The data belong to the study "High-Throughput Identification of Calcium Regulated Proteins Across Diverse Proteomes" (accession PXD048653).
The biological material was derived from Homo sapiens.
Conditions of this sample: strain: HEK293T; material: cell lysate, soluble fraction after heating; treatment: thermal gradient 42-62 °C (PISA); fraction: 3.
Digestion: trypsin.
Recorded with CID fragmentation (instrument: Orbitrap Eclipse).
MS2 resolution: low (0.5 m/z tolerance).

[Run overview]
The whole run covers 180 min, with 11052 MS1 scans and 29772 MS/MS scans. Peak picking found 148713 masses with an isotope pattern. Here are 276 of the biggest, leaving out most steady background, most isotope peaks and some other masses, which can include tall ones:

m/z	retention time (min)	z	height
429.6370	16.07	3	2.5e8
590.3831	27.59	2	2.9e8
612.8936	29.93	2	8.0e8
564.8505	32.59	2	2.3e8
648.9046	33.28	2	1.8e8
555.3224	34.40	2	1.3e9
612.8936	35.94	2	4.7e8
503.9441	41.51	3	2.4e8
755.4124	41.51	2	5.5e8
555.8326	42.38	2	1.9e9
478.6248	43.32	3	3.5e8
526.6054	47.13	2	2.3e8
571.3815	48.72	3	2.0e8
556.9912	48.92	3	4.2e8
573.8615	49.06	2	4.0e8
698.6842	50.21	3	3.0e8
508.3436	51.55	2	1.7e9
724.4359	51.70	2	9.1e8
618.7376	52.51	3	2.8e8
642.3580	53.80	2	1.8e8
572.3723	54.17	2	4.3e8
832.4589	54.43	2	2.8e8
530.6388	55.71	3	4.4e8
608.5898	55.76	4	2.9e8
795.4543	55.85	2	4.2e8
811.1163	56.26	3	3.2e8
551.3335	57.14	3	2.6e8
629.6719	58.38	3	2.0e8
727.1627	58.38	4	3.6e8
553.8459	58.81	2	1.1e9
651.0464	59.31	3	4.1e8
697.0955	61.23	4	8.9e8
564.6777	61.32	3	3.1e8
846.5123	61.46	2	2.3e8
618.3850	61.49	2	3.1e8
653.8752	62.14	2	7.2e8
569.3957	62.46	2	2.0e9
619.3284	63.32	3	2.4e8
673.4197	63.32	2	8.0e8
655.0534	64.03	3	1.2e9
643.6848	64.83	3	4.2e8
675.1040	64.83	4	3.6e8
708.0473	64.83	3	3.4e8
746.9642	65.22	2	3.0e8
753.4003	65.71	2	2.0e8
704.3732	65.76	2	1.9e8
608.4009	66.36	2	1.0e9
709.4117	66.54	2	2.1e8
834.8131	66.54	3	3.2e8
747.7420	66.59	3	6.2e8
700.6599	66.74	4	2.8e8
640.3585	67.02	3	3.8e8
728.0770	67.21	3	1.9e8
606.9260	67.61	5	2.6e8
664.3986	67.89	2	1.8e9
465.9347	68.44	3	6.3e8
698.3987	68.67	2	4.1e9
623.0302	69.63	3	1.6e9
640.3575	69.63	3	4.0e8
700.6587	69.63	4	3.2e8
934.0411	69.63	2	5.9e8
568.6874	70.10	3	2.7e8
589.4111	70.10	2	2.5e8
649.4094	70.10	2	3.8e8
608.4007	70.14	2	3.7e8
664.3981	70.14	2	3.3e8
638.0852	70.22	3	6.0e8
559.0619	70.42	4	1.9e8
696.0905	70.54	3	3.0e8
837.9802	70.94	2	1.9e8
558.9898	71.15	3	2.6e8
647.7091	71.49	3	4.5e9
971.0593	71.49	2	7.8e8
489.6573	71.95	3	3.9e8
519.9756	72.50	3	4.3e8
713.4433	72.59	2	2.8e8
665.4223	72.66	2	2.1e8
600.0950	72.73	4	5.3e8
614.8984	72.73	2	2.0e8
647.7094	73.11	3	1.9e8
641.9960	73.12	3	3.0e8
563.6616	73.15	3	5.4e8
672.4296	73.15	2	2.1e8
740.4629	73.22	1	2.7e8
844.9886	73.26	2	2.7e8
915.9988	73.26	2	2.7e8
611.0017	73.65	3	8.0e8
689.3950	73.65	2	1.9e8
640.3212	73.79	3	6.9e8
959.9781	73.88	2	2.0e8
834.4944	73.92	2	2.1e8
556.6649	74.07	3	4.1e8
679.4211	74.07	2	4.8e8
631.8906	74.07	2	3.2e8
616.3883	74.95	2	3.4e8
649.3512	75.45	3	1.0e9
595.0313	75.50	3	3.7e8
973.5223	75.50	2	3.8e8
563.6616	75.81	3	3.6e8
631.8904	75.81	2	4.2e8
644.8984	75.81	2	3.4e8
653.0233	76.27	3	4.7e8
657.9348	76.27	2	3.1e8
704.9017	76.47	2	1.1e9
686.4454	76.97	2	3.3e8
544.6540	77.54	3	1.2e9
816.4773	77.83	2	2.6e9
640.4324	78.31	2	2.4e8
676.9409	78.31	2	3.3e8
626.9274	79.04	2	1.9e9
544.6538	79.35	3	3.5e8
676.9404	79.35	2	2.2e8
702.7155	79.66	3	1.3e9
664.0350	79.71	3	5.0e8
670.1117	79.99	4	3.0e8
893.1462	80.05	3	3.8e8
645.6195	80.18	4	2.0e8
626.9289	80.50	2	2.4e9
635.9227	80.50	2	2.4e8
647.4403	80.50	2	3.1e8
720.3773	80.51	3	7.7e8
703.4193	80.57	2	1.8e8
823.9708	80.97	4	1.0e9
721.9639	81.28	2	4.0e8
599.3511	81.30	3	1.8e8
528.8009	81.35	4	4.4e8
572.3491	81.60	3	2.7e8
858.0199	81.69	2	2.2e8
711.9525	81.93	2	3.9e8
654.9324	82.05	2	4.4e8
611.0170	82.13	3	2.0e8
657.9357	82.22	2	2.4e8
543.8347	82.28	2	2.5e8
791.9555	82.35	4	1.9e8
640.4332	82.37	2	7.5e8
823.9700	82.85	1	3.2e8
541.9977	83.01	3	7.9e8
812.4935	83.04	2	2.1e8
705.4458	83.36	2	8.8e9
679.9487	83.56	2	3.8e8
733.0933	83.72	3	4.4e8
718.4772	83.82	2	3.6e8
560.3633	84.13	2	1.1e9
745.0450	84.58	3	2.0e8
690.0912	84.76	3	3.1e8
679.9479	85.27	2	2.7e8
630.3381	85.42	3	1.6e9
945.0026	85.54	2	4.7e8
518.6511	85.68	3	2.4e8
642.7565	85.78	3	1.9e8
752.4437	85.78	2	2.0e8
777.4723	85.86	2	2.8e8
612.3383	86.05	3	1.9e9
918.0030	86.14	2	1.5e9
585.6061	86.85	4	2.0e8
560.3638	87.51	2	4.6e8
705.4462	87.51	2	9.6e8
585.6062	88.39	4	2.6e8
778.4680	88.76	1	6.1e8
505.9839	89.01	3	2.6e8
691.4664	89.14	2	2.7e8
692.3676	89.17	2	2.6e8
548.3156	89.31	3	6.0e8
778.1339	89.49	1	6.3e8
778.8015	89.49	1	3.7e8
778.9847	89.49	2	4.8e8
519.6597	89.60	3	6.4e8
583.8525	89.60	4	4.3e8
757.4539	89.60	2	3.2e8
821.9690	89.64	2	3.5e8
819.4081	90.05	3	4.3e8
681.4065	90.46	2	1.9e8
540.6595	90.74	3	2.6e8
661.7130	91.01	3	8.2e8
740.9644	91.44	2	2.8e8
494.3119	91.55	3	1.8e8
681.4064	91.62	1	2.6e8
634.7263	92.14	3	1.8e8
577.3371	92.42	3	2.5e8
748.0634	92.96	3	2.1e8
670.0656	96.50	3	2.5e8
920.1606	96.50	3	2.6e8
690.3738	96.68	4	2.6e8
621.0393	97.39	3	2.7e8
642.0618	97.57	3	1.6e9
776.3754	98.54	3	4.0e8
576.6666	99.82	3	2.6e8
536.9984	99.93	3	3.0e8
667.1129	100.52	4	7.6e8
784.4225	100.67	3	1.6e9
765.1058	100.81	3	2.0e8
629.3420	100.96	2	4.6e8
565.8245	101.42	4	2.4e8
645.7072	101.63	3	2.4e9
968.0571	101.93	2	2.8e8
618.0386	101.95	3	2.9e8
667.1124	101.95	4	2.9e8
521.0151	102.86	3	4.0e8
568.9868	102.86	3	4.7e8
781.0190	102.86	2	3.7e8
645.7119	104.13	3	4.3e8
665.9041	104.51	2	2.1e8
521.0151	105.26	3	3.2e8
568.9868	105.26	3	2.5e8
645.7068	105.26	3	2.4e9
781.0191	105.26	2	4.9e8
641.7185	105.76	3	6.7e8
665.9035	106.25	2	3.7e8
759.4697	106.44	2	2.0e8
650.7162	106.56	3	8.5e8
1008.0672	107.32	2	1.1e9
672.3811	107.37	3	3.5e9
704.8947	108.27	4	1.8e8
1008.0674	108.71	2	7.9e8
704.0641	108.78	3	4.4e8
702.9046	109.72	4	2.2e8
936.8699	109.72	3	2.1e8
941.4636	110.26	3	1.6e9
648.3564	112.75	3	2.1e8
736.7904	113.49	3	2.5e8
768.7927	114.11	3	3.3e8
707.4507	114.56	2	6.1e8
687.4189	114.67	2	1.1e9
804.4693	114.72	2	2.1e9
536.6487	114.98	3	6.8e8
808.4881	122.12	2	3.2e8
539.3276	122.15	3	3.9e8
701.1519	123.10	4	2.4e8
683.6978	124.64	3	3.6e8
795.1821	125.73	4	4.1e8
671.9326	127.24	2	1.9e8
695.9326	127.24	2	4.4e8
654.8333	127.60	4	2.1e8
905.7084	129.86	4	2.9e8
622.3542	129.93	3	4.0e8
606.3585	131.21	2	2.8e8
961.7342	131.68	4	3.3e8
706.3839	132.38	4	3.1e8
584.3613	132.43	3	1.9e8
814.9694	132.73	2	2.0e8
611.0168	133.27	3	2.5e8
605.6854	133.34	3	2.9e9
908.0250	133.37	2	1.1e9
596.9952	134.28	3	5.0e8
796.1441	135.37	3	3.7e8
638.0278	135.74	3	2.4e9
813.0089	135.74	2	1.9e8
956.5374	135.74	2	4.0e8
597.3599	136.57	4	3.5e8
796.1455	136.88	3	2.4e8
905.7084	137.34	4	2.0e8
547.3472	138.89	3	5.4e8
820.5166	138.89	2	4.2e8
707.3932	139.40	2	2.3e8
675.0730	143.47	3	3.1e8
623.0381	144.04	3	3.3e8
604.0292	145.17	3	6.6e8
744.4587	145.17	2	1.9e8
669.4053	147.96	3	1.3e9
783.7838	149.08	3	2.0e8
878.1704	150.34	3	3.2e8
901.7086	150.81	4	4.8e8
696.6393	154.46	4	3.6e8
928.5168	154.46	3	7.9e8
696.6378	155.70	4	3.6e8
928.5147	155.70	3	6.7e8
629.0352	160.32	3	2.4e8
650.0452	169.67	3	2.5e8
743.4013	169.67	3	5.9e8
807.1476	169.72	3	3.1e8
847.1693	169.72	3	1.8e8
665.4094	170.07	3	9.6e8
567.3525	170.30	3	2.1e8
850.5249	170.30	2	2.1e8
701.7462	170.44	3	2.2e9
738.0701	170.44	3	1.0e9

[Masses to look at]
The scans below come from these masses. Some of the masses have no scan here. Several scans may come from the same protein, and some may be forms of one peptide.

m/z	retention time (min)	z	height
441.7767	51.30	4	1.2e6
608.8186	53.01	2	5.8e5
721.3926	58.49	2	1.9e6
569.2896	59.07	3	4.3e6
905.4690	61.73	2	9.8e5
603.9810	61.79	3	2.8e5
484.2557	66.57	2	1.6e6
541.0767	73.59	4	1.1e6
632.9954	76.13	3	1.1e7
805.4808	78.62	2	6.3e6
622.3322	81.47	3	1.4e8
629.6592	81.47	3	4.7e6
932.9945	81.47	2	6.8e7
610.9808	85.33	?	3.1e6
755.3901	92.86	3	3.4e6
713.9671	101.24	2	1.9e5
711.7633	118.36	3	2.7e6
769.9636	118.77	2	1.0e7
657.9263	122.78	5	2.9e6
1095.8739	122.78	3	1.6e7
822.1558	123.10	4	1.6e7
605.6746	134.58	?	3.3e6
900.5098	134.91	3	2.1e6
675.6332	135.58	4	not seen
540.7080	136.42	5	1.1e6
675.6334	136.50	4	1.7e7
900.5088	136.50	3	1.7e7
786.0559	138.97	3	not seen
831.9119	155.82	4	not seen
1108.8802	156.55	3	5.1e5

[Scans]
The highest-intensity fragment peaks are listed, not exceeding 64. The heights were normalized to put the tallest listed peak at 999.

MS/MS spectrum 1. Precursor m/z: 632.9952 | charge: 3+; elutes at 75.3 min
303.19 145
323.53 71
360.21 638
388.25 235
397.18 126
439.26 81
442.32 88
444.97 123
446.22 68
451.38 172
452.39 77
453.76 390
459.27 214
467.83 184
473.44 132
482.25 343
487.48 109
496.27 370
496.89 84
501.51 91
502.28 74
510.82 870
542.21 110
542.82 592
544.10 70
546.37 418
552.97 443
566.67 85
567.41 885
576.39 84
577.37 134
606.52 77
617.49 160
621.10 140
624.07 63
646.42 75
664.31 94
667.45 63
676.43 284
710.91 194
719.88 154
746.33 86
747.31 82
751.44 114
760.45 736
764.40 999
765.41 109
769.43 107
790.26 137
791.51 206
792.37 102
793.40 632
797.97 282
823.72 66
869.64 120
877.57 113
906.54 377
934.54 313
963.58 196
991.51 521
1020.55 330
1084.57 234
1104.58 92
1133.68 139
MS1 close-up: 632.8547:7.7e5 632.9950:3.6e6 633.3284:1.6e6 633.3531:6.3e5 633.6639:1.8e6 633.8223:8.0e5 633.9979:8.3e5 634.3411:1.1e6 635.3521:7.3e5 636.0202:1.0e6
Best candidate: (tmtpro)-SANSELGGIW(diox)SVGQR
ID confidence: strong, 90%
Other possibilities: -
Marked peaks: 303.19: y2, 360.21: y3, 439.26: y7(2+), 459.27: y4, 467.83: y8(2+), 473.44: b7-H2O(2+), 482.25: b7(2+), 496.27: y9(2+), 510.82: b8(2+), 546.37: y5, 552.97: y10(2+), 567.41: b9(2+), 577.37: b3, 617.49: y11(2+), 646.42: b4-H2O, 664.31: b4, 667.45: b10-H2O(2+), 676.43: b10(2+), 710.91: b11-H2O(2+), 719.88: b11(2+), 760.45: b12-H2O(2+), 764.40: y6, 765.41: y6 iso1, 769.43: b12(2+), 793.40: b5, 797.97: b13(2+), 877.57: y7, 906.54: b6, 934.54: y8, 963.58: b7, 991.51: y9, 1020.55: b8, 1104.58: y10, 1133.68: b9

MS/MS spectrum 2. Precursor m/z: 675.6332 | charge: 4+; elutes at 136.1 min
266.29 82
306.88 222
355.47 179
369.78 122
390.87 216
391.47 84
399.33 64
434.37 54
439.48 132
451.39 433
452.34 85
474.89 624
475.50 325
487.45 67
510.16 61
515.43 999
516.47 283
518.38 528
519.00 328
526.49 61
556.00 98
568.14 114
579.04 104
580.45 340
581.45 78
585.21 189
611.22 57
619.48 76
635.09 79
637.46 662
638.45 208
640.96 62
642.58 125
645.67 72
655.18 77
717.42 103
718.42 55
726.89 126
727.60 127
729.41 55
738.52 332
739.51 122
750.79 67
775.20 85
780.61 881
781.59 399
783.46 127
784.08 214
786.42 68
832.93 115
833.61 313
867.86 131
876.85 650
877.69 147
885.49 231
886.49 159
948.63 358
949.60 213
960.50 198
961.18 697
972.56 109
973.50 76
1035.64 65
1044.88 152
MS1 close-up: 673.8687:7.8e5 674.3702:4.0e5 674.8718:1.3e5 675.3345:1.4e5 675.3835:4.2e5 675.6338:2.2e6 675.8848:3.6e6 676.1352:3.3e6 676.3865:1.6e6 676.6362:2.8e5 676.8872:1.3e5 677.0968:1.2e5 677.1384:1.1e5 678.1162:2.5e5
Best candidate: (tmtpro)-PLPPAPAPDEYLVSPITGEK(tmtpro)
ID confidence: very strong, 99%
Other possibilities: -
Marked peaks: 306.88: b3(2+), 355.47: b4(2+), 369.78: y4(2+), 434.37: y1-NH3, 439.48: b6(2+), 451.39: y1, 452.34: y1 iso1, 474.89: y6(2+) or b7(2+), 487.45: a2, 515.43: b2, 516.47: b2 iso1, 518.38: y7(2+), 568.14: y8(2+), 580.45: y2, 581.45: y2 iso1, 619.48: y3-H2O, 637.46: y3, 638.45: y3 iso1, 645.67: b10(2+), 726.89: b11(2+), 738.52: y4, 739.51: y4 iso1, 780.61: b5, 781.59: b5 iso1, 783.46: b12(2+), 832.93: b13(2+), 876.85: y13(2+) or b14(2+), 948.63: y6 or b7, 960.50: y15(2+), 1035.64: y7, 1044.88: y17(2+)

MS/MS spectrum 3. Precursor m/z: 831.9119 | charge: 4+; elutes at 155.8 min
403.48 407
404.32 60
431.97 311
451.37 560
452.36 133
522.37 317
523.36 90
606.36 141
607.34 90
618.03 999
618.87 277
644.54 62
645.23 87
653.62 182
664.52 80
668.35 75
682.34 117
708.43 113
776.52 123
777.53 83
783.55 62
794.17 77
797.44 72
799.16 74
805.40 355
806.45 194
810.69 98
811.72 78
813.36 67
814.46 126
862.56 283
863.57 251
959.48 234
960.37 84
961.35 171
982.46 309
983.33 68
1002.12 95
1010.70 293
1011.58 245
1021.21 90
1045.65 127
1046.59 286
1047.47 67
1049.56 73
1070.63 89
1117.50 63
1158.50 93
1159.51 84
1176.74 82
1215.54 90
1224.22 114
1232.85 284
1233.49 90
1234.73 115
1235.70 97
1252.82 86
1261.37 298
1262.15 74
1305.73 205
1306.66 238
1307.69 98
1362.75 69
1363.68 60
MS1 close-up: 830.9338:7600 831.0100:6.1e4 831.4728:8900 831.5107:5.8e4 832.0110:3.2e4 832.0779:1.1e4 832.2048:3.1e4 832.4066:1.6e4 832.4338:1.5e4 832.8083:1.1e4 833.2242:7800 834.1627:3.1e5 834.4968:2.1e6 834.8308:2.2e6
Best candidate: (tmtpro)-MGIGLGSENAAGPC(cam)NWDEADIGPWAK(tmtpro)
ID confidence: strong, 90%
Other possibilities: -
Marked peaks: 403.48: y4(2+), 431.97: y5(2+), 451.37: y1, 452.36: y1 iso1, 522.37: y2, 523.36: y2 iso1, 606.36: b3, 618.03: b10(2+), 708.43: y3, 776.52: b5, 805.40: y4, 806.45: y4 iso1, 810.69: b14(2+), 862.56: y5, 982.46: y14(2+), 1010.70: y15(2+), 1049.56: b8, 1234.73: b10, 1235.70: b10 iso1, 1305.73: b11, 1362.75: b12, 1363.68: b12 iso1

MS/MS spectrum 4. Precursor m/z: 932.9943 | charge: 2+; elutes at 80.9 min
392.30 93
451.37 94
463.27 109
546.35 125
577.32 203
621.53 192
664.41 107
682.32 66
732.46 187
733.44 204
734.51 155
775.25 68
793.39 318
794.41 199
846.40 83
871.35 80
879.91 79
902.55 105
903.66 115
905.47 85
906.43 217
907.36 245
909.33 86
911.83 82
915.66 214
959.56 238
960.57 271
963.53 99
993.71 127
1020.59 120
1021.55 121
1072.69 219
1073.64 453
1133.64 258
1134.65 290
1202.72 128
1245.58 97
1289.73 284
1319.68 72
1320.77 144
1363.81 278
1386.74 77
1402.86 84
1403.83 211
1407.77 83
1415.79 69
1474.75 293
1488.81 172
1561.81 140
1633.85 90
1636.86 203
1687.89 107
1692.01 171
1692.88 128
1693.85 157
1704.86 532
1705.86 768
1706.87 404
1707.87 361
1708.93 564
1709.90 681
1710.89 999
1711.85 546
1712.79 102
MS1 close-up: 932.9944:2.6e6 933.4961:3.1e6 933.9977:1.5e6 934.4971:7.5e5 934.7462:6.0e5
Against scan 1, the neutral mass is about 31.99 Da lighter. Shared peaks include that scan's b3, b4, b5, b6, b7, b8, b9 and y5. Moved by the same mass: scan 1's y6 to 732.46, y8 to 902.55, y9 to 959.56, y10 to 1072.69.
Best candidate: (tmtpro)-SANSELGGIWSVGQR
ID confidence: very strong, 99%
Other possibilities: -
Marked peaks: 392.30: b1, 463.27: b2, 546.35: y5, 577.32: b3, 664.41: b4, 732.46: y6, 775.25: b5-H2O, 793.39: b5, 794.41: b5 iso1, 902.55: y8, 906.43: b6, 959.56: y9, 963.53: b7, 1020.59: b8, 1072.69: y10, 1133.64: b9, 1319.68: b10, 1402.86: y13, 1488.81: b12-NH3

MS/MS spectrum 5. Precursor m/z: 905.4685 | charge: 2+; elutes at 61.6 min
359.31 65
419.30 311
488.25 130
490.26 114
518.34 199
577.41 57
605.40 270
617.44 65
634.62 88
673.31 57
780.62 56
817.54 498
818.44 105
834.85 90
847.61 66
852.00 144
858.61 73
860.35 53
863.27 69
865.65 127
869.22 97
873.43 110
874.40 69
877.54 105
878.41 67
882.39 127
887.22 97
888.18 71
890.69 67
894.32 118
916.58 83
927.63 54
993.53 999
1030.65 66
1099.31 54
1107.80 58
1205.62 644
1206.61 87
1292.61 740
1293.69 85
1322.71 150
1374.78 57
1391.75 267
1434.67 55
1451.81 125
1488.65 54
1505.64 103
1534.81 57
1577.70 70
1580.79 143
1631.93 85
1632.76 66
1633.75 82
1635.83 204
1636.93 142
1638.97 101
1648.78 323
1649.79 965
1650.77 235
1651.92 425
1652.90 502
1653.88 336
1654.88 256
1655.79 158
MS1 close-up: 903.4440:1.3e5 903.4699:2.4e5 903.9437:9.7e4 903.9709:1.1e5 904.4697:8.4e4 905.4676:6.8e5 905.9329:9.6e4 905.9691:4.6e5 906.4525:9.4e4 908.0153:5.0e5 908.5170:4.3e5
Best candidate: (tmtpro)-NVSPDVNYEELAR
ID confidence: very strong, 99%
Other possibilities: -
Marked peaks: 359.31: y3, 419.30: b1, 488.25: y4, 490.26: a2, 518.34: b2, 577.41: a3, 605.40: b3, 617.44: y5, 780.62: y6, 817.54: b5, 818.44: b5 iso1, 877.54: y7-NH3, 878.41: y7-NH3 iso1, 894.32: y7, 916.58: b6, 993.53: y8, 1030.65: b7, 1205.62: y10, 1206.61: y10 iso1, 1292.61: y11, 1293.69: y11 iso1, 1322.71: b9, 1374.78: y12-NH3, 1391.75: y12, 1434.67: b10-NH3, 1451.81: b10, 1635.83: b12, 1636.93: b12 iso1

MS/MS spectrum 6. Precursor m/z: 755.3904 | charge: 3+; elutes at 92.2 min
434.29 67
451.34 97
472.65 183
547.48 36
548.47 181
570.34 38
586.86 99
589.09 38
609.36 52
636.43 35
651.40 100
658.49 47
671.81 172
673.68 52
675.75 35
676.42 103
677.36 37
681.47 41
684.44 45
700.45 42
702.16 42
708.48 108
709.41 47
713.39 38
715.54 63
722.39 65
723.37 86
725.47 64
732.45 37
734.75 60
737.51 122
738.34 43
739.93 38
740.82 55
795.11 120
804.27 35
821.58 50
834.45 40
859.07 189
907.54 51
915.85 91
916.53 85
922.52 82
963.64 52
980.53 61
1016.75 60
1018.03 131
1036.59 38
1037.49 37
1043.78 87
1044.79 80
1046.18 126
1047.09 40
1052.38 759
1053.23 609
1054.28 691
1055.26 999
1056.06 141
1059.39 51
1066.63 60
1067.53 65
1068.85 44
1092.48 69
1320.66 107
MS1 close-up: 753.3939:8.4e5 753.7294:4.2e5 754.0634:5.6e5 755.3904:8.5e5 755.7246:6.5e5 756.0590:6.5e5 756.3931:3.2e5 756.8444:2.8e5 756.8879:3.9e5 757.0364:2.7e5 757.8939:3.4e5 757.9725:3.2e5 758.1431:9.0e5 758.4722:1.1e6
Best candidate: (tmtpro)-ELEASEELDTIC(cam)PK(tmtpro) with a sodium ion in place of a proton (+21.982 Da); the site is not settled
ID confidence: strong, 90%
Other possibilities: -
Marked peaks: 451.34: y1, 547.48: b2, 548.47: y2, 586.86: y7(2+), 651.40: y8(2+), 658.49: b3-H2O, 671.81: b9(2+), 676.42: b3, 677.36: b3 iso1, 708.48: y3, 709.41: y3 iso1, 713.39: b10-H2O(2+), 722.39: b10(2+), 795.11: y11(2+), 821.58: y4, 834.45: b5, 859.07: b12(2+), 915.85: y13(2+), 922.52: y5, 963.64: b6, 1092.48: b7

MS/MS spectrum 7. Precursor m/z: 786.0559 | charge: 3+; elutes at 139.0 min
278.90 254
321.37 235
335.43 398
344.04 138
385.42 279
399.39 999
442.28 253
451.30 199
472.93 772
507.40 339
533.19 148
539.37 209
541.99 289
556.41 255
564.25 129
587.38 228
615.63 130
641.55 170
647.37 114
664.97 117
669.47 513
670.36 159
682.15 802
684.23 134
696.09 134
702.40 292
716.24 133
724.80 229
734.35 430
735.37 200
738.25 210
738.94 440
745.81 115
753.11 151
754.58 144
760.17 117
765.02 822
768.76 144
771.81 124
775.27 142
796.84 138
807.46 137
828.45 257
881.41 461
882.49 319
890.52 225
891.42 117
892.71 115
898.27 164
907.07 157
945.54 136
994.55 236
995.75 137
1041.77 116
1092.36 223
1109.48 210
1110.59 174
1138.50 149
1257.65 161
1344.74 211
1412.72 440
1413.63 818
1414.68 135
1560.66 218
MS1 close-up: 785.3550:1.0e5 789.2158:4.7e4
Best candidate: (tmtpro)-HNIQFS(-h2o)SFDIFSDEEVR
ID confidence: moderate, 80%
Other possibilities: (tmtpro)-HNIQFSS(-h2o)FDIFSDEEVR (very weak, 10%)
Marked peaks for the leading candidate: 278.90: b2(2+), 335.43: b3(2+), 399.39: b4(2+), 442.28: b1, 472.93: b5(2+), 507.40: b6(2+), 539.37: b2-NH3, 556.41: b2, 615.63: b8-H2O(2+), 641.55: a3, 647.37: y5, 669.47: b3, 670.36: b3 iso1, 682.15: b9(2+), 734.35: y6, 735.37: y6 iso1, 881.41: y7, 882.49: y7 iso1, 994.55: y8, 1109.48: y9, 1110.59: y9 iso1, 1344.74: b9-H2O, 1412.72: y12

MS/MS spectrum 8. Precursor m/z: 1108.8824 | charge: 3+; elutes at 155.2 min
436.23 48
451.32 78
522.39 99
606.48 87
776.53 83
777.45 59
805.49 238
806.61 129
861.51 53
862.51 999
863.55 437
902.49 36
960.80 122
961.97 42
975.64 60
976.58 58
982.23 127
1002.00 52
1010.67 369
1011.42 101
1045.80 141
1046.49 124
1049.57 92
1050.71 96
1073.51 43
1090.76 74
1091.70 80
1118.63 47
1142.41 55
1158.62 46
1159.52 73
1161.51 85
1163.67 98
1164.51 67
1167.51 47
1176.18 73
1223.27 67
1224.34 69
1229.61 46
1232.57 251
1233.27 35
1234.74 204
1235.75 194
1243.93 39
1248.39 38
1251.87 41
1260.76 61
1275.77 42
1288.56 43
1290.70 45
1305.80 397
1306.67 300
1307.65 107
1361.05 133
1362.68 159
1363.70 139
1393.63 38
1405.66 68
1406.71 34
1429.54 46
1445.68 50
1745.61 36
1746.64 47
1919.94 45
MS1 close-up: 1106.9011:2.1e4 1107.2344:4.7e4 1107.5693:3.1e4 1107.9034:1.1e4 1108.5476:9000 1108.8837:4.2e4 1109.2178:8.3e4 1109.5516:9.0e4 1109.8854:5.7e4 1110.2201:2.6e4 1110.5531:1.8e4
The same neutral mass as scan 3, at another charge. The peaks in common include scan 3's b11, b12, y1, y2, y4, y5, y14(2+) and y15(2+).
Best candidate: (tmtpro)-MGIGLGSENAAGPC(cam)NWDEADIGPWAK(tmtpro)
ID confidence: very strong, 99%
Other possibilities: -
Marked peaks: 436.23: b1, 451.32: y1, 522.39: y2, 606.48: b3, 776.53: b5, 805.49: y4, 806.61: y4 iso1, 862.51: y5, 863.55: y5 iso1, 902.49: b7-H2O, 960.80: b16(2+), 975.64: y6, 982.23: y14(2+), 1010.67: y15(2+), 1045.80: y16(2+), 1049.57: b8, 1090.76: y7, 1161.51: y8, 1163.67: b9, 1164.51: b9 iso1, 1223.27: b21-H2O(2+), 1234.74: b10, 1235.75: b10 iso1, 1260.76: b22(2+), 1290.70: y9, 1305.80: b11, 1306.67: b11 iso1, 1362.68: b12, 1363.70: b12 iso1, 1405.66: y10, 1406.71: y10 iso1, 1445.68: y25(2+), 1919.94: b16

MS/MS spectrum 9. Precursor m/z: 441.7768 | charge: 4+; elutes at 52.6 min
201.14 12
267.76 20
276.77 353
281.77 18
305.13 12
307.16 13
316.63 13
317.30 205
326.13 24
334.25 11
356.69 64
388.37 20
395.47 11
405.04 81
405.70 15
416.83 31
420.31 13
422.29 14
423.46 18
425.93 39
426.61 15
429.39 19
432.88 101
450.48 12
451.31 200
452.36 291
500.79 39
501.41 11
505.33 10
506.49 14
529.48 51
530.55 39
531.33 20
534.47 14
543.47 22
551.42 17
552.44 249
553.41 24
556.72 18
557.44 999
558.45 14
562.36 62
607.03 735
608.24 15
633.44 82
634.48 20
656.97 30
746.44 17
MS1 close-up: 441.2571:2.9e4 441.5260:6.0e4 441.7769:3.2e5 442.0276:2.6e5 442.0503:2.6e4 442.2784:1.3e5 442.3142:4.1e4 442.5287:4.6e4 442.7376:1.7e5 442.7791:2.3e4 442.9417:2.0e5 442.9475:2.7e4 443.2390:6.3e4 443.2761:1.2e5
Best candidate: (tmtpro)-RLEEAPLVTK(tmtpro)
ID confidence: very strong, 99%
Other possibilities: -
Marked peaks: 276.77: y2(2+), 326.13: y3(2+), 416.83: b4(2+), 451.31: y1, 452.36: b5(2+), 500.79: b6(2+), 552.44: y2, 553.41: y2 iso1, 557.44: b7(2+), 607.03: b8(2+), 633.44: y3-H2O

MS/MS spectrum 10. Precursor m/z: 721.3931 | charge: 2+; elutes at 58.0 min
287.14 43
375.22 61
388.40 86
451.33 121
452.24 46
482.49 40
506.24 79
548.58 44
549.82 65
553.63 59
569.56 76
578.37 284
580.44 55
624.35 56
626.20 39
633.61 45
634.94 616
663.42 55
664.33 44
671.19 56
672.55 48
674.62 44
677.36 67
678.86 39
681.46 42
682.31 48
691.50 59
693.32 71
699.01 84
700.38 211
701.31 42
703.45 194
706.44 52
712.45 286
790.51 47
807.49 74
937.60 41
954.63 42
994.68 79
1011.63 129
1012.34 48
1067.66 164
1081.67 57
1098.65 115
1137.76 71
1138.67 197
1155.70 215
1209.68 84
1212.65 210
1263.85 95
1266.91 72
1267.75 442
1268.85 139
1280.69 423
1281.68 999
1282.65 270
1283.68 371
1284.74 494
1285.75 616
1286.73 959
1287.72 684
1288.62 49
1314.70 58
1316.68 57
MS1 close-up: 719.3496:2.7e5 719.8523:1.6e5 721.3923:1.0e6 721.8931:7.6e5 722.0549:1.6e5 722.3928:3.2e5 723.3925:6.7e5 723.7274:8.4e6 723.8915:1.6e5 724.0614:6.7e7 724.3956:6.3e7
Best candidate: (ac)-MLGSGFK(tmtpro)AER
ID confidence: very strong, 99%
Other possibilities: -
Marked peaks: 375.22: y3, 549.82: y7(2+), 578.37: y8(2+), 634.94: y9(2+), 712.45: prec-H2O(2+), 790.51: y4-NH3, 807.49: y4, 937.60: y5-NH3, 954.63: y5, 994.68: y6-NH3, 1011.63: y6, 1067.66: b7, 1081.67: y7-NH3, 1098.65: y7, 1137.76: y8-H2O, 1138.67: b8, 1155.70: y8, 1267.75: b9

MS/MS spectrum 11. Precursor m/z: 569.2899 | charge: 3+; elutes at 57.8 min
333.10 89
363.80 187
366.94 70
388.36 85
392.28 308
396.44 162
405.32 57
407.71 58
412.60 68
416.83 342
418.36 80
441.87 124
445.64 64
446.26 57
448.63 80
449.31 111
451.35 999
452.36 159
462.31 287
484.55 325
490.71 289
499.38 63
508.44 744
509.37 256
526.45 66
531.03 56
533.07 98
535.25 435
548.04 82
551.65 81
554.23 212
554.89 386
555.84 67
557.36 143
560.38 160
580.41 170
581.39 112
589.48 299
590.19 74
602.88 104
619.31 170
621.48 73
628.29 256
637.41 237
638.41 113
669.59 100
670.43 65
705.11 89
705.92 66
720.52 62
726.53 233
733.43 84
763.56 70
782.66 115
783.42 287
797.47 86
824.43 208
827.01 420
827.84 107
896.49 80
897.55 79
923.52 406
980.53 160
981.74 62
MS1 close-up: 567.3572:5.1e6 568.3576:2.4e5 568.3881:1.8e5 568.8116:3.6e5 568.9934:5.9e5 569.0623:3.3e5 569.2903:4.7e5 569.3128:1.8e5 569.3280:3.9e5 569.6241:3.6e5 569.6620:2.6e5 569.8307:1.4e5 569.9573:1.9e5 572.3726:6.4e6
Best candidate: (tmtpro)-IMDC(cam)VGC(cam)DK(tmtpro)
ID confidence: very strong, 98%
Other possibilities: -
Marked peaks: 363.80: y3(2+), 392.28: y4(2+), 418.36: b1, 441.87: y5(2+), 451.35: y1, 452.36: y1 iso1, 462.31: b5(2+), 490.71: b6(2+), 619.31: b8-H2O(2+), 628.29: b8(2+), 726.53: y3, 783.42: y4, 824.43: b4, 923.52: b5, 980.53: b6

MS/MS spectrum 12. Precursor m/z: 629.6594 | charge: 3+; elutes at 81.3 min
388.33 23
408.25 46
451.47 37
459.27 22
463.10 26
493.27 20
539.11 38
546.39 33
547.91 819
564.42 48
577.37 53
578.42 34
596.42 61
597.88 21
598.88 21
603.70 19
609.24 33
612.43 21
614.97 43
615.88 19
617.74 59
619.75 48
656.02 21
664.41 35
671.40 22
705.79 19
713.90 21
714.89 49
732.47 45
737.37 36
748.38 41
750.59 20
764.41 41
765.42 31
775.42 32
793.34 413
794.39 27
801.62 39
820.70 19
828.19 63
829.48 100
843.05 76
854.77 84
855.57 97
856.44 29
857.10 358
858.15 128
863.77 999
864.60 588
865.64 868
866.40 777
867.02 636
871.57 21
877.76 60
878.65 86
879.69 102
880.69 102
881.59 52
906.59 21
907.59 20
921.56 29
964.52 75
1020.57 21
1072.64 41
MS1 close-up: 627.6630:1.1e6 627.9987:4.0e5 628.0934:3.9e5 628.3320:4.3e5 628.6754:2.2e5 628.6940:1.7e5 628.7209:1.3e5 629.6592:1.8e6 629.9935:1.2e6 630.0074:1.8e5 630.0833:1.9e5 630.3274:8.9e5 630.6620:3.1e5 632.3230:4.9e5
Best candidate: none found

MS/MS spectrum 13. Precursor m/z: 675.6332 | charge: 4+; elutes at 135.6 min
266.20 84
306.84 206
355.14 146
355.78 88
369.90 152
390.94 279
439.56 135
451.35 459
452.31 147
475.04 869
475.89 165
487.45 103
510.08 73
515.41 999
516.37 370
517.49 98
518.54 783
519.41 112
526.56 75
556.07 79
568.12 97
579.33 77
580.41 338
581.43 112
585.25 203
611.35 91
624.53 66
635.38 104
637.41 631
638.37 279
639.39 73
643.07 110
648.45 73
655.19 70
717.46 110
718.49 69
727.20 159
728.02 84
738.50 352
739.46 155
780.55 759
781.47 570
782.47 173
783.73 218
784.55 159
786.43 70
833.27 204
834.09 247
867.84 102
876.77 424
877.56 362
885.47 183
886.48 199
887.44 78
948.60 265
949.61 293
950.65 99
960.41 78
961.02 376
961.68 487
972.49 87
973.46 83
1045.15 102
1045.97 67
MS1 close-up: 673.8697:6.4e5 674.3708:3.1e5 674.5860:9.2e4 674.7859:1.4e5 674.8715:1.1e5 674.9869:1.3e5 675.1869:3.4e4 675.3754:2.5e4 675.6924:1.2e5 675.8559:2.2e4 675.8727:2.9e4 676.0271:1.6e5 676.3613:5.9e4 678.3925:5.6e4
Same precursor as scan 2 and at about the same time. Shared peaks include that scan's b12(2+), b13(2+), y1, y2, y3, y4, y4(2+) and y7(2+).
Best candidate: (tmtpro)-PLPPAPAPDEYLVSPITGEK(tmtpro)
ID confidence: very strong, 99%
Other possibilities: -
Marked peaks: 369.90: y4(2+), 451.35: y1, 452.31: y1 iso1, 475.04: y6(2+) or b7(2+), 487.45: a2, 515.41: b2, 516.37: b2 iso1, 518.54: y7(2+), 580.41: y2, 581.43: y2 iso1, 624.53: y9(2+), 637.41: y3, 638.37: y3 iso1, 727.20: b11(2+), 738.50: y4, 739.46: y4 iso1, 780.55: b5, 783.73: b12(2+), 833.27: b13(2+), 876.77: y13(2+) or b14(2+), 948.60: y6 or b7, 961.02: y15(2+)

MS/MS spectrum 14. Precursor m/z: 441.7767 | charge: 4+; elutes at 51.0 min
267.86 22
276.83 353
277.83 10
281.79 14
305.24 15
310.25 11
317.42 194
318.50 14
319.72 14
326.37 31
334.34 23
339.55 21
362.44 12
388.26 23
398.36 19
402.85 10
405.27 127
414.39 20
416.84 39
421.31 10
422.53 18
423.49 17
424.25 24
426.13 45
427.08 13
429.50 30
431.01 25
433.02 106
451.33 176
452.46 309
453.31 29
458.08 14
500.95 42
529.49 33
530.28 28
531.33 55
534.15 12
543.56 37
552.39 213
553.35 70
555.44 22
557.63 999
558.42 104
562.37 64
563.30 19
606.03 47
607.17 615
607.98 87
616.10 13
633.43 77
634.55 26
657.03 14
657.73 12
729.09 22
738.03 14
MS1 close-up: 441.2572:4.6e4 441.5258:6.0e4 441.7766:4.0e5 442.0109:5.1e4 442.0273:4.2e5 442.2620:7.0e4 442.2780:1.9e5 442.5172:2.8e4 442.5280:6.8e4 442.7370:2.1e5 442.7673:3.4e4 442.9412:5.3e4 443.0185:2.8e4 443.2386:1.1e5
Same precursor as scan 9, but 2 min earlier. The peaks in common include that scan's b5(2+), b6(2+), b7(2+), b8(2+), y1, y2 and y2(2+).
Best candidate: (tmtpro)-RLEEAPLVTK(tmtpro)
ID confidence: very strong, 99%
Other possibilities: -
Marked peaks: 276.83: y2(2+), 451.33: y1, 452.46: b5(2+), 500.95: b6(2+), 531.33: y7(2+), 552.39: y2, 553.35: y2 iso1, 557.63: b7(2+), 607.17: b8(2+), 633.43: y3-H2O, 634.55: y3-H2O iso1

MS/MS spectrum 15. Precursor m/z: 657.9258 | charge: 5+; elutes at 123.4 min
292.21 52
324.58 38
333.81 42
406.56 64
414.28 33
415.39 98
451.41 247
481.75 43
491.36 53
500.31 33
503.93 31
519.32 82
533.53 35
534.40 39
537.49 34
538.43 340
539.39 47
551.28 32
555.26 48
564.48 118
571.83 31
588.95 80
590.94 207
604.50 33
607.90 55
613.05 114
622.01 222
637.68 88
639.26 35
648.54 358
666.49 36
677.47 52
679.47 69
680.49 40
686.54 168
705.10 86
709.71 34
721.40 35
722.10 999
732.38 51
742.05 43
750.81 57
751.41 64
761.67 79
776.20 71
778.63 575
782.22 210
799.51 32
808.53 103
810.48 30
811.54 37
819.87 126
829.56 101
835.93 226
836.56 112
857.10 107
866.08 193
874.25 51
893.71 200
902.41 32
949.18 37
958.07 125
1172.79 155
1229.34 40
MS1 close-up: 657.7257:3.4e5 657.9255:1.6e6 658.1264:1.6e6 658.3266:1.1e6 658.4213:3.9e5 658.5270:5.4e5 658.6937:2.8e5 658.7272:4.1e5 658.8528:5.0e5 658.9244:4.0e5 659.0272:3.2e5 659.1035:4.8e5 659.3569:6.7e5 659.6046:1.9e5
Best candidate: (tmtpro)-EAQRDYLDFLDDEEDQGIYQSK(tmtpro)
ID confidence: very strong, 99%
Other possibilities: -
Marked peaks: 333.81: y3(2+), 415.39: y4(2+), 451.41: y1, 534.40: b6(2+), 538.43: y2, 539.39: y2 iso1, 564.48: y7(2+), 590.94: b7(2+), 622.01: y8(2+), 648.54: b8(2+), 666.49: y3, 686.54: y9(2+), 722.10: b9(2+), 778.63: b10(2+), 808.53: y11(2+), 811.54: y4-H2O, 829.56: y4, 835.93: b11(2+), 857.10: y12-H2O(2+), 866.08: y12(2+), 893.71: b12(2+), 958.07: b13(2+), 1172.79: b17(2+), 1229.34: b18(2+)

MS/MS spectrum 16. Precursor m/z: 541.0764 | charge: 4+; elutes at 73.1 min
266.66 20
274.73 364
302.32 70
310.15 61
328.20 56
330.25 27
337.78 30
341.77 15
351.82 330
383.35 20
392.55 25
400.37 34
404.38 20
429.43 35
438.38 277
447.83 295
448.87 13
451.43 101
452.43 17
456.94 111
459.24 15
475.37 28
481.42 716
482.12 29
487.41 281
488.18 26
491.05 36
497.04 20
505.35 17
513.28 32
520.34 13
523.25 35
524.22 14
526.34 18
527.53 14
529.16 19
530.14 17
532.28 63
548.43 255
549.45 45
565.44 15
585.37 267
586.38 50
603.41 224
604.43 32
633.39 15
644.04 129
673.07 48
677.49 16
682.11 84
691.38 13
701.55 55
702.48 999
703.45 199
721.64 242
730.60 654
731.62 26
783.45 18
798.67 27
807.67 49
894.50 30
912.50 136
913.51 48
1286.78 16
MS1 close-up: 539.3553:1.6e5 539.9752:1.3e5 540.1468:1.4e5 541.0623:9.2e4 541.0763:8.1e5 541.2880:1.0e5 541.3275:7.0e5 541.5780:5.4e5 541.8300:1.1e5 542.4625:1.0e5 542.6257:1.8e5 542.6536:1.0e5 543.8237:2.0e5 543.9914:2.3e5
Best candidate: (tmtpro)-VQAVPPPPPVPTEPK(tmtpro)
ID confidence: very strong, 99%
Other possibilities: -
Marked peaks: 274.73: y2(2+), 351.82: b4(2+), 438.38: y5(2+), 451.43: y1, 452.43: y1 iso1, 532.28: b2, 548.43: y2, 549.45: y2 iso1, 603.41: b3, 604.43: b3 iso1, 644.04: b10(2+), 673.07: y10-H2O(2+), 677.49: y3, 682.11: y10(2+), 702.48: b4, 703.45: b4 iso1, 721.64: y11-H2O(2+), 730.60: y11(2+), 798.67: b13-H2O(2+), 807.67: b13(2+), 1286.78: b10

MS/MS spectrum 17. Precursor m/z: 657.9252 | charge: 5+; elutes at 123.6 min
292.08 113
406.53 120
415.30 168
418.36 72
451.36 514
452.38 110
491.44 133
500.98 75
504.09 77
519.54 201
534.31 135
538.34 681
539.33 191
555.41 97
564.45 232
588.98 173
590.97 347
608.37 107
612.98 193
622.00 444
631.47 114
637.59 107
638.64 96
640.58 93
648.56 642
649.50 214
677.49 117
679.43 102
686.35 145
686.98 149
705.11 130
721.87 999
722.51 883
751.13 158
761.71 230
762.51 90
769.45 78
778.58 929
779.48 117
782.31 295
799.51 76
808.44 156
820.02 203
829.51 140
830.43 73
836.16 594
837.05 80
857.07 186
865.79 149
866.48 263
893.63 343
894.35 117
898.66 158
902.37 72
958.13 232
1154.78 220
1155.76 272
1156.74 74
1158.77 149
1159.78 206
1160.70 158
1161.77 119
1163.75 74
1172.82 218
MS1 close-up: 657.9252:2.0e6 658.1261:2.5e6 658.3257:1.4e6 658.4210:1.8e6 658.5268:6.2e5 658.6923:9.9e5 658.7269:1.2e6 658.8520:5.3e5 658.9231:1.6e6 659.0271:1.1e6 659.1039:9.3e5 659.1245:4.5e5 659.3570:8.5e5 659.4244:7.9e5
Same precursor as scan 15 and at about the same time. Shared peaks include scan 15's y2, y4, y4(2+), y7(2+), y8(2+), y9(2+), y11(2+) and y12(2+).
Best candidate: (tmtpro)-EAQRDYLDFLDDEEDQGIYQSK(tmtpro)
ID confidence: very strong, 99%
Other possibilities: -
Marked peaks: 415.30: y4(2+), 451.36: y1, 452.38: y1 iso1, 534.31: b6(2+), 538.34: y2, 539.33: y2 iso1, 564.45: y7(2+), 590.97: b7(2+), 622.00: y8(2+), 648.56: b8(2+), 686.35: y9(2+), 721.87: b9(2+), 751.13: y10(2+), 778.58: b10(2+), 799.51: y11-H2O(2+), 808.44: y11(2+), 829.51: y4, 830.43: y4 iso1, 836.16: b11(2+), 865.79: y12(2+), 893.63: b12(2+), 958.13: b13(2+), 1172.82: b17(2+)

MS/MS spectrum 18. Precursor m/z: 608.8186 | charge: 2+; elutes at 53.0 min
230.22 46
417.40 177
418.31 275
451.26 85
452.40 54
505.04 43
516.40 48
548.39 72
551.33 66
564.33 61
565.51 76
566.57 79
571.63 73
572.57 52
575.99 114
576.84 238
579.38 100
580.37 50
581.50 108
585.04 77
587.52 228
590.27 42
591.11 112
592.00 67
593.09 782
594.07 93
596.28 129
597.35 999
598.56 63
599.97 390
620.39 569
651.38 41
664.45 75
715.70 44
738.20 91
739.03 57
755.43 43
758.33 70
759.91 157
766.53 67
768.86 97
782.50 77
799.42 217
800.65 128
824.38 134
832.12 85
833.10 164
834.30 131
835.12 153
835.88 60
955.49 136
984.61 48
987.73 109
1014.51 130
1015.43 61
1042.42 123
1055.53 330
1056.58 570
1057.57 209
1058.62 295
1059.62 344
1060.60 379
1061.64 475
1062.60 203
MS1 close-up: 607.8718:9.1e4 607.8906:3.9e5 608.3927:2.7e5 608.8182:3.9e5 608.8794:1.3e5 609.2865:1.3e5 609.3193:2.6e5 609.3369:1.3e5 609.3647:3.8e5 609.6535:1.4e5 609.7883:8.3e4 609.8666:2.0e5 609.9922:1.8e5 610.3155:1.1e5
Best candidate: (tmtpro)-ISDFGMSR
ID confidence: strong, 95%
Other possibilities: -
Marked peaks: 418.31: b1, 579.38: y5-H2O, 597.35: y5, 599.97: prec-H2O(2+), 620.39: b3, 799.42: y7, 824.38: b5, 955.49: b6, 1014.51: a7, 1042.42: b7

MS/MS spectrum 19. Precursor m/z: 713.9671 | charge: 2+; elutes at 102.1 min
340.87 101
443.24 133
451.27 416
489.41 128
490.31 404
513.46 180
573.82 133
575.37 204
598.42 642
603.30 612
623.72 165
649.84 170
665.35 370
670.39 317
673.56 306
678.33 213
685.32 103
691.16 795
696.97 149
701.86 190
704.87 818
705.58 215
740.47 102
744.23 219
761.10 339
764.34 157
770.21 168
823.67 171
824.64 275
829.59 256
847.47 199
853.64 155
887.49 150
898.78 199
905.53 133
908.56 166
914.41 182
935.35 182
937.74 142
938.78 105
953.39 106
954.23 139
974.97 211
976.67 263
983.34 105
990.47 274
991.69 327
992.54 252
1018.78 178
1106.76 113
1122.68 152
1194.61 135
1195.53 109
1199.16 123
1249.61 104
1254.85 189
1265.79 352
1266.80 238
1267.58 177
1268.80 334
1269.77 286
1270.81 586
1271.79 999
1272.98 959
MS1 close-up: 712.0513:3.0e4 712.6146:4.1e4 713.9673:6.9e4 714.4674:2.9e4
Best candidate: (tmtpro)-NALLLFK(tmtpro)
ID confidence: moderate, 75%
Other possibilities: -
Marked peaks: 451.27: y1, 490.31: b2, 575.37: a3, 598.42: y2, 603.30: b3, 704.87: prec-H2O(2+), 824.64: y4, 829.59: b5, 937.74: y5, 938.78: y5 iso1, 976.67: b6, 991.69: y6-NH3, 992.54: y6-NH3 iso1

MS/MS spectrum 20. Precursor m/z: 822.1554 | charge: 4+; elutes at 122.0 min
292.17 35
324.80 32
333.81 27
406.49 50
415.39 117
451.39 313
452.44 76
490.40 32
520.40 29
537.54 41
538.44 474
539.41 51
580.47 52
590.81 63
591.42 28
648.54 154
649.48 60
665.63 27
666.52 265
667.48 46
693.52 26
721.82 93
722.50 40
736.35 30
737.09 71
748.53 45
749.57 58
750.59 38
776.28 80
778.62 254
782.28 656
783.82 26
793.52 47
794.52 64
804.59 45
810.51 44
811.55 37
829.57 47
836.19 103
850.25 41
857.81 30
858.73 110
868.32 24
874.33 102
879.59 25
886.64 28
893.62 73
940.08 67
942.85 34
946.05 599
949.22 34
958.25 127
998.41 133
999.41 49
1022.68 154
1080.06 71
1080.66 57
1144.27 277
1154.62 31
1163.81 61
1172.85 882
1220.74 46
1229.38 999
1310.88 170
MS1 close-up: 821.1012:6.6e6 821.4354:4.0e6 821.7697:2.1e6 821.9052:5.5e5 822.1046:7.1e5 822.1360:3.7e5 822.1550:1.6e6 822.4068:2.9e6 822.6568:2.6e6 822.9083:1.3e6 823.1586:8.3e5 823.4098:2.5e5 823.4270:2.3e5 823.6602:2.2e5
The same neutral mass as scan 15, at another charge. The peaks in common include scan 15's b17(2+), b18(2+), y1, y2, y3, y3(2+), y4 and y4(2+).
Best candidate: (tmtpro)-EAQRDYLDFLDDEEDQGIYQSK(tmtpro)
ID confidence: very strong, 99%
Other possibilities: -
Marked peaks: 333.81: y3(2+), 415.39: y4(2+), 451.39: y1, 452.44: y1 iso1, 520.40: y2-H2O, 538.44: y2, 539.41: y2 iso1, 648.54: b8(2+) or y3-H2O, 666.52: y3, 667.48: y3 iso1, 721.82: b9(2+), 778.62: b10(2+), 829.57: y4, 836.19: b11(2+), 893.62: b12(2+), 958.25: b13(2+), 1022.68: b14(2+), 1080.06: b15(2+), 1144.27: b16(2+), 1172.85: b17(2+), 1229.38: b18(2+), 1310.88: b19(2+)

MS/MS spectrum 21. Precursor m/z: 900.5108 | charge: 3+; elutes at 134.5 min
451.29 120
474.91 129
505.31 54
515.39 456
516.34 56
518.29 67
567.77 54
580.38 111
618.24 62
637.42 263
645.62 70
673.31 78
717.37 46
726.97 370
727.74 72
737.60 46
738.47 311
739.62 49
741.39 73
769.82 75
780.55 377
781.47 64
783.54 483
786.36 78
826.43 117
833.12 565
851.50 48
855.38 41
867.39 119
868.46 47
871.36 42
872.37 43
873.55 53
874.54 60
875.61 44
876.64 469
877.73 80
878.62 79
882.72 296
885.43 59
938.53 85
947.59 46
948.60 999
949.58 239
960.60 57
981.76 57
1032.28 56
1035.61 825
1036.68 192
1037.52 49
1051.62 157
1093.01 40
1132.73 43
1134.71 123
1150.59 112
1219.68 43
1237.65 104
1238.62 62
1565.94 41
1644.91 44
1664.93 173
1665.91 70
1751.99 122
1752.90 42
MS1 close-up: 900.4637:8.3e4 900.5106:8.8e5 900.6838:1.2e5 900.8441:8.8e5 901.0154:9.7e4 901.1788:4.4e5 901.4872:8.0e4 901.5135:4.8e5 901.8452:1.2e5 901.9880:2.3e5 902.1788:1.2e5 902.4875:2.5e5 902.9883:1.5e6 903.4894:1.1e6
The same neutral mass as scan 2, in a different charge state, but 2 min earlier. Recurring here: scan 2's b13(2+), y1, y2, y3, y4, y7, y7(2+) and y15(2+).
Best candidate: (tmtpro)-PLPPAPAPDEYLVSPITGEK(tmtpro)
ID confidence: very strong, 99%
Other possibilities: -
Marked peaks: 451.29: y1, 474.91: y6(2+) or b7(2+), 515.39: b2, 516.34: b2 iso1, 518.29: y7(2+), 580.38: y2, 637.42: y3, 645.62: b10(2+), 726.97: b11(2+), 738.47: y4, 739.62: y4 iso1, 780.55: b5, 781.47: b5 iso1, 783.54: b12(2+), 833.12: b13(2+), 851.50: y5, 867.39: b14-H2O(2+) or y13-H2O(2+), 876.64: y13(2+) or b14(2+), 948.60: y6 or b7, 960.60: y15(2+), 981.76: b16(2+), 1032.28: b17(2+), 1035.61: y7, 1036.68: y7 iso1, 1051.62: b18-H2O(2+), 1132.73: a9, 1134.71: y8, 1565.94: b12, 1664.93: b13, 1665.91: b13 iso1, 1751.99: y13 or b14

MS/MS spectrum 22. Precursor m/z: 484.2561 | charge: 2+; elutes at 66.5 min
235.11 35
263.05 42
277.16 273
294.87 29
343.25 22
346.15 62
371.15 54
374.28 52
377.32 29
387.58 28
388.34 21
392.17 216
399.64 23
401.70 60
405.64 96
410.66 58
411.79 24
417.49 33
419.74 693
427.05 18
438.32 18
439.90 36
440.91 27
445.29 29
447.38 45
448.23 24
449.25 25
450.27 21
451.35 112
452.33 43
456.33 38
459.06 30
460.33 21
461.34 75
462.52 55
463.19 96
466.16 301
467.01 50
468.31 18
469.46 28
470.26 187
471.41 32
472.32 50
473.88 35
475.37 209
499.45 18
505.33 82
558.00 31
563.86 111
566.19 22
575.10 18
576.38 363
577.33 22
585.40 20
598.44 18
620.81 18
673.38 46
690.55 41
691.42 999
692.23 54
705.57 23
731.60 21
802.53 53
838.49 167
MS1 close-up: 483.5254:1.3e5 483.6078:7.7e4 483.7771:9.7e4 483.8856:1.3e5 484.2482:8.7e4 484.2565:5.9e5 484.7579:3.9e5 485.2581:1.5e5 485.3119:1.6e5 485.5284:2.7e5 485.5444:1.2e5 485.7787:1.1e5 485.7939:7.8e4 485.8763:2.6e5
Best candidate: none found

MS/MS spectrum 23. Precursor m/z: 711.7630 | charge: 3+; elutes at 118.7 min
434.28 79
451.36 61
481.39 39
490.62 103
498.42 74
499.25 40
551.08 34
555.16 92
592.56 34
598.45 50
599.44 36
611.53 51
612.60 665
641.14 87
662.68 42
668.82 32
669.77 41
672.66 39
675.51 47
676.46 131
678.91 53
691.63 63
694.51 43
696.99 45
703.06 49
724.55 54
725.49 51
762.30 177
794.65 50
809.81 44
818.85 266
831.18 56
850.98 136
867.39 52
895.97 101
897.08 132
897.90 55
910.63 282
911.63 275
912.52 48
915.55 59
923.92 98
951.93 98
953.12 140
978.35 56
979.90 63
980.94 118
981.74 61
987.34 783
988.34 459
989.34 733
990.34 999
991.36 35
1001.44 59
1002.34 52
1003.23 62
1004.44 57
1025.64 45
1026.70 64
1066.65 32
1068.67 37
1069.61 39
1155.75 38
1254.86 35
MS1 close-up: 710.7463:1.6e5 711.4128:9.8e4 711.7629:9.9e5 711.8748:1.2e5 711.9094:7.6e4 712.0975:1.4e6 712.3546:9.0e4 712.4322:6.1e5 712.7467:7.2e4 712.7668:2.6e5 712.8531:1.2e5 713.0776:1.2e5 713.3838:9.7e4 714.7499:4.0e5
Best candidate: (tmtpro)-ELK(tmtpro)EN(deam)GELLPILR
ID confidence: very strong, 98%
Other possibilities: -
Marked peaks: 434.28: b1, 490.62: b3(2+), 498.42: y4, 555.16: b4(2+), 611.53: y5, 612.60: b5(2+), 641.14: b6(2+), 724.55: y6, 762.30: b8(2+), 818.85: b9(2+), 850.98: y12(2+), 910.63: y8, 923.92: b11(2+), 1025.64: y9

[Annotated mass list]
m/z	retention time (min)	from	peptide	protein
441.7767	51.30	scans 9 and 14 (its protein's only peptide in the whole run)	(tmtpro)-RLEEAPLVTK(tmtpro)	ASPSCR1 (rests on one peptide)
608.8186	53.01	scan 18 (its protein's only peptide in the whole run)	(tmtpro)-ISDFGMSR	FES (or a close relative) (rests on one peptide)
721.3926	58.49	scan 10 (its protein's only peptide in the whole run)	(ac)-MLGSGFK(tmtpro)AER	IST1 (rests on one peptide)
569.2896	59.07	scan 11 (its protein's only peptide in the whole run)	(tmtpro)-IMDC(cam)VGC(cam)DK(tmtpro)	ERO1B (rests on one peptide)
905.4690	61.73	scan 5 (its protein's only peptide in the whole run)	(tmtpro)-NVSPDVNYEELAR	PSMC3 (rests on one peptide)
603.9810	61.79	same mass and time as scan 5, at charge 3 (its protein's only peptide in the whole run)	(tmtpro)-NVSPDVNYEELAR	PSMC3 (rests on one peptide)
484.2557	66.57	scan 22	unknown	-
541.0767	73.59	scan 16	(tmtpro)-VQAVPPPPPVPTEPK(tmtpro)	SF3A1
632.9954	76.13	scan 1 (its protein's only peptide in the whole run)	(tmtpro)-SANSELGGIW(diox)SVGQR	COPS8 (rests on one peptide)
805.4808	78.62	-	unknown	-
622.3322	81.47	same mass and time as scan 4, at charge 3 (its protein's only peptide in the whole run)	(tmtpro)-SANSELGGIWSVGQR	COPS8 (rests on one peptide)
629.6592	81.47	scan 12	unknown	-
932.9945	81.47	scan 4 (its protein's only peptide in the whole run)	(tmtpro)-SANSELGGIWSVGQR	COPS8 (rests on one peptide)
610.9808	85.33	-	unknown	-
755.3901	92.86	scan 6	(tmtpro)-ELEASEELDTIC(cam)PK(tmtpro), carrying a sodium ion in place of a proton (+21.982 Da) at an undetermined site	GLRX3
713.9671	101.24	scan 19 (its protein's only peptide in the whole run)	(tmtpro)-NALLLFK(tmtpro) (uncertain)	FHIP1A, if the peptide is right (rests on one peptide)
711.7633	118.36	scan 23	(tmtpro)-ELK(tmtpro)EN(deam)GELLPILR	GLRX3
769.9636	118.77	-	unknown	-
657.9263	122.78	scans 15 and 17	(tmtpro)-EAQRDYLDFLDDEEDQGIYQSK(tmtpro)	MCM3
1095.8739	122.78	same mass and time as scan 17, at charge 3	(tmtpro)-EAQRDYLDFLDDEEDQGIYQSK(tmtpro)	MCM3
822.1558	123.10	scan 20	(tmtpro)-EAQRDYLDFLDDEEDQGIYQSK(tmtpro)	MCM3
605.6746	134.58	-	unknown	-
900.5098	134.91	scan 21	(tmtpro)-PLPPAPAPDEYLVSPITGEK(tmtpro)	SF3A1
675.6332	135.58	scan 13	(tmtpro)-PLPPAPAPDEYLVSPITGEK(tmtpro)	SF3A1
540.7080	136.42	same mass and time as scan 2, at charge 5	(tmtpro)-PLPPAPAPDEYLVSPITGEK(tmtpro)	SF3A1
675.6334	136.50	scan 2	(tmtpro)-PLPPAPAPDEYLVSPITGEK(tmtpro)	SF3A1
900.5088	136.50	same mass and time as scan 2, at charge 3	(tmtpro)-PLPPAPAPDEYLVSPITGEK(tmtpro)	SF3A1
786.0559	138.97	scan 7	(tmtpro)-HNIQFS(-h2o)SFDIFSDEEVR (site uncertain)	GLRX3
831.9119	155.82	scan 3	(tmtpro)-MGIGLGSENAAGPC(cam)NWDEADIGPWAK(tmtpro)	MAGED2
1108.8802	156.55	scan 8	(tmtpro)-MGIGLGSENAAGPC(cam)NWDEADIGPWAK(tmtpro)	MAGED2

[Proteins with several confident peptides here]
- Scans 2, 13, 16 and 21: 2 peptides of Splicing factor 3A subunit 1 (SF3A1, Q15459). These scans cover residues 6-20 and 400-419 of its 793 residues.
- Scans 6, 7 and 23: 3 peptides of Glutaredoxin-3 (GLRX3, O76003). These scans cover residues 172-188, 218-231 and 320-332 of its 335 residues.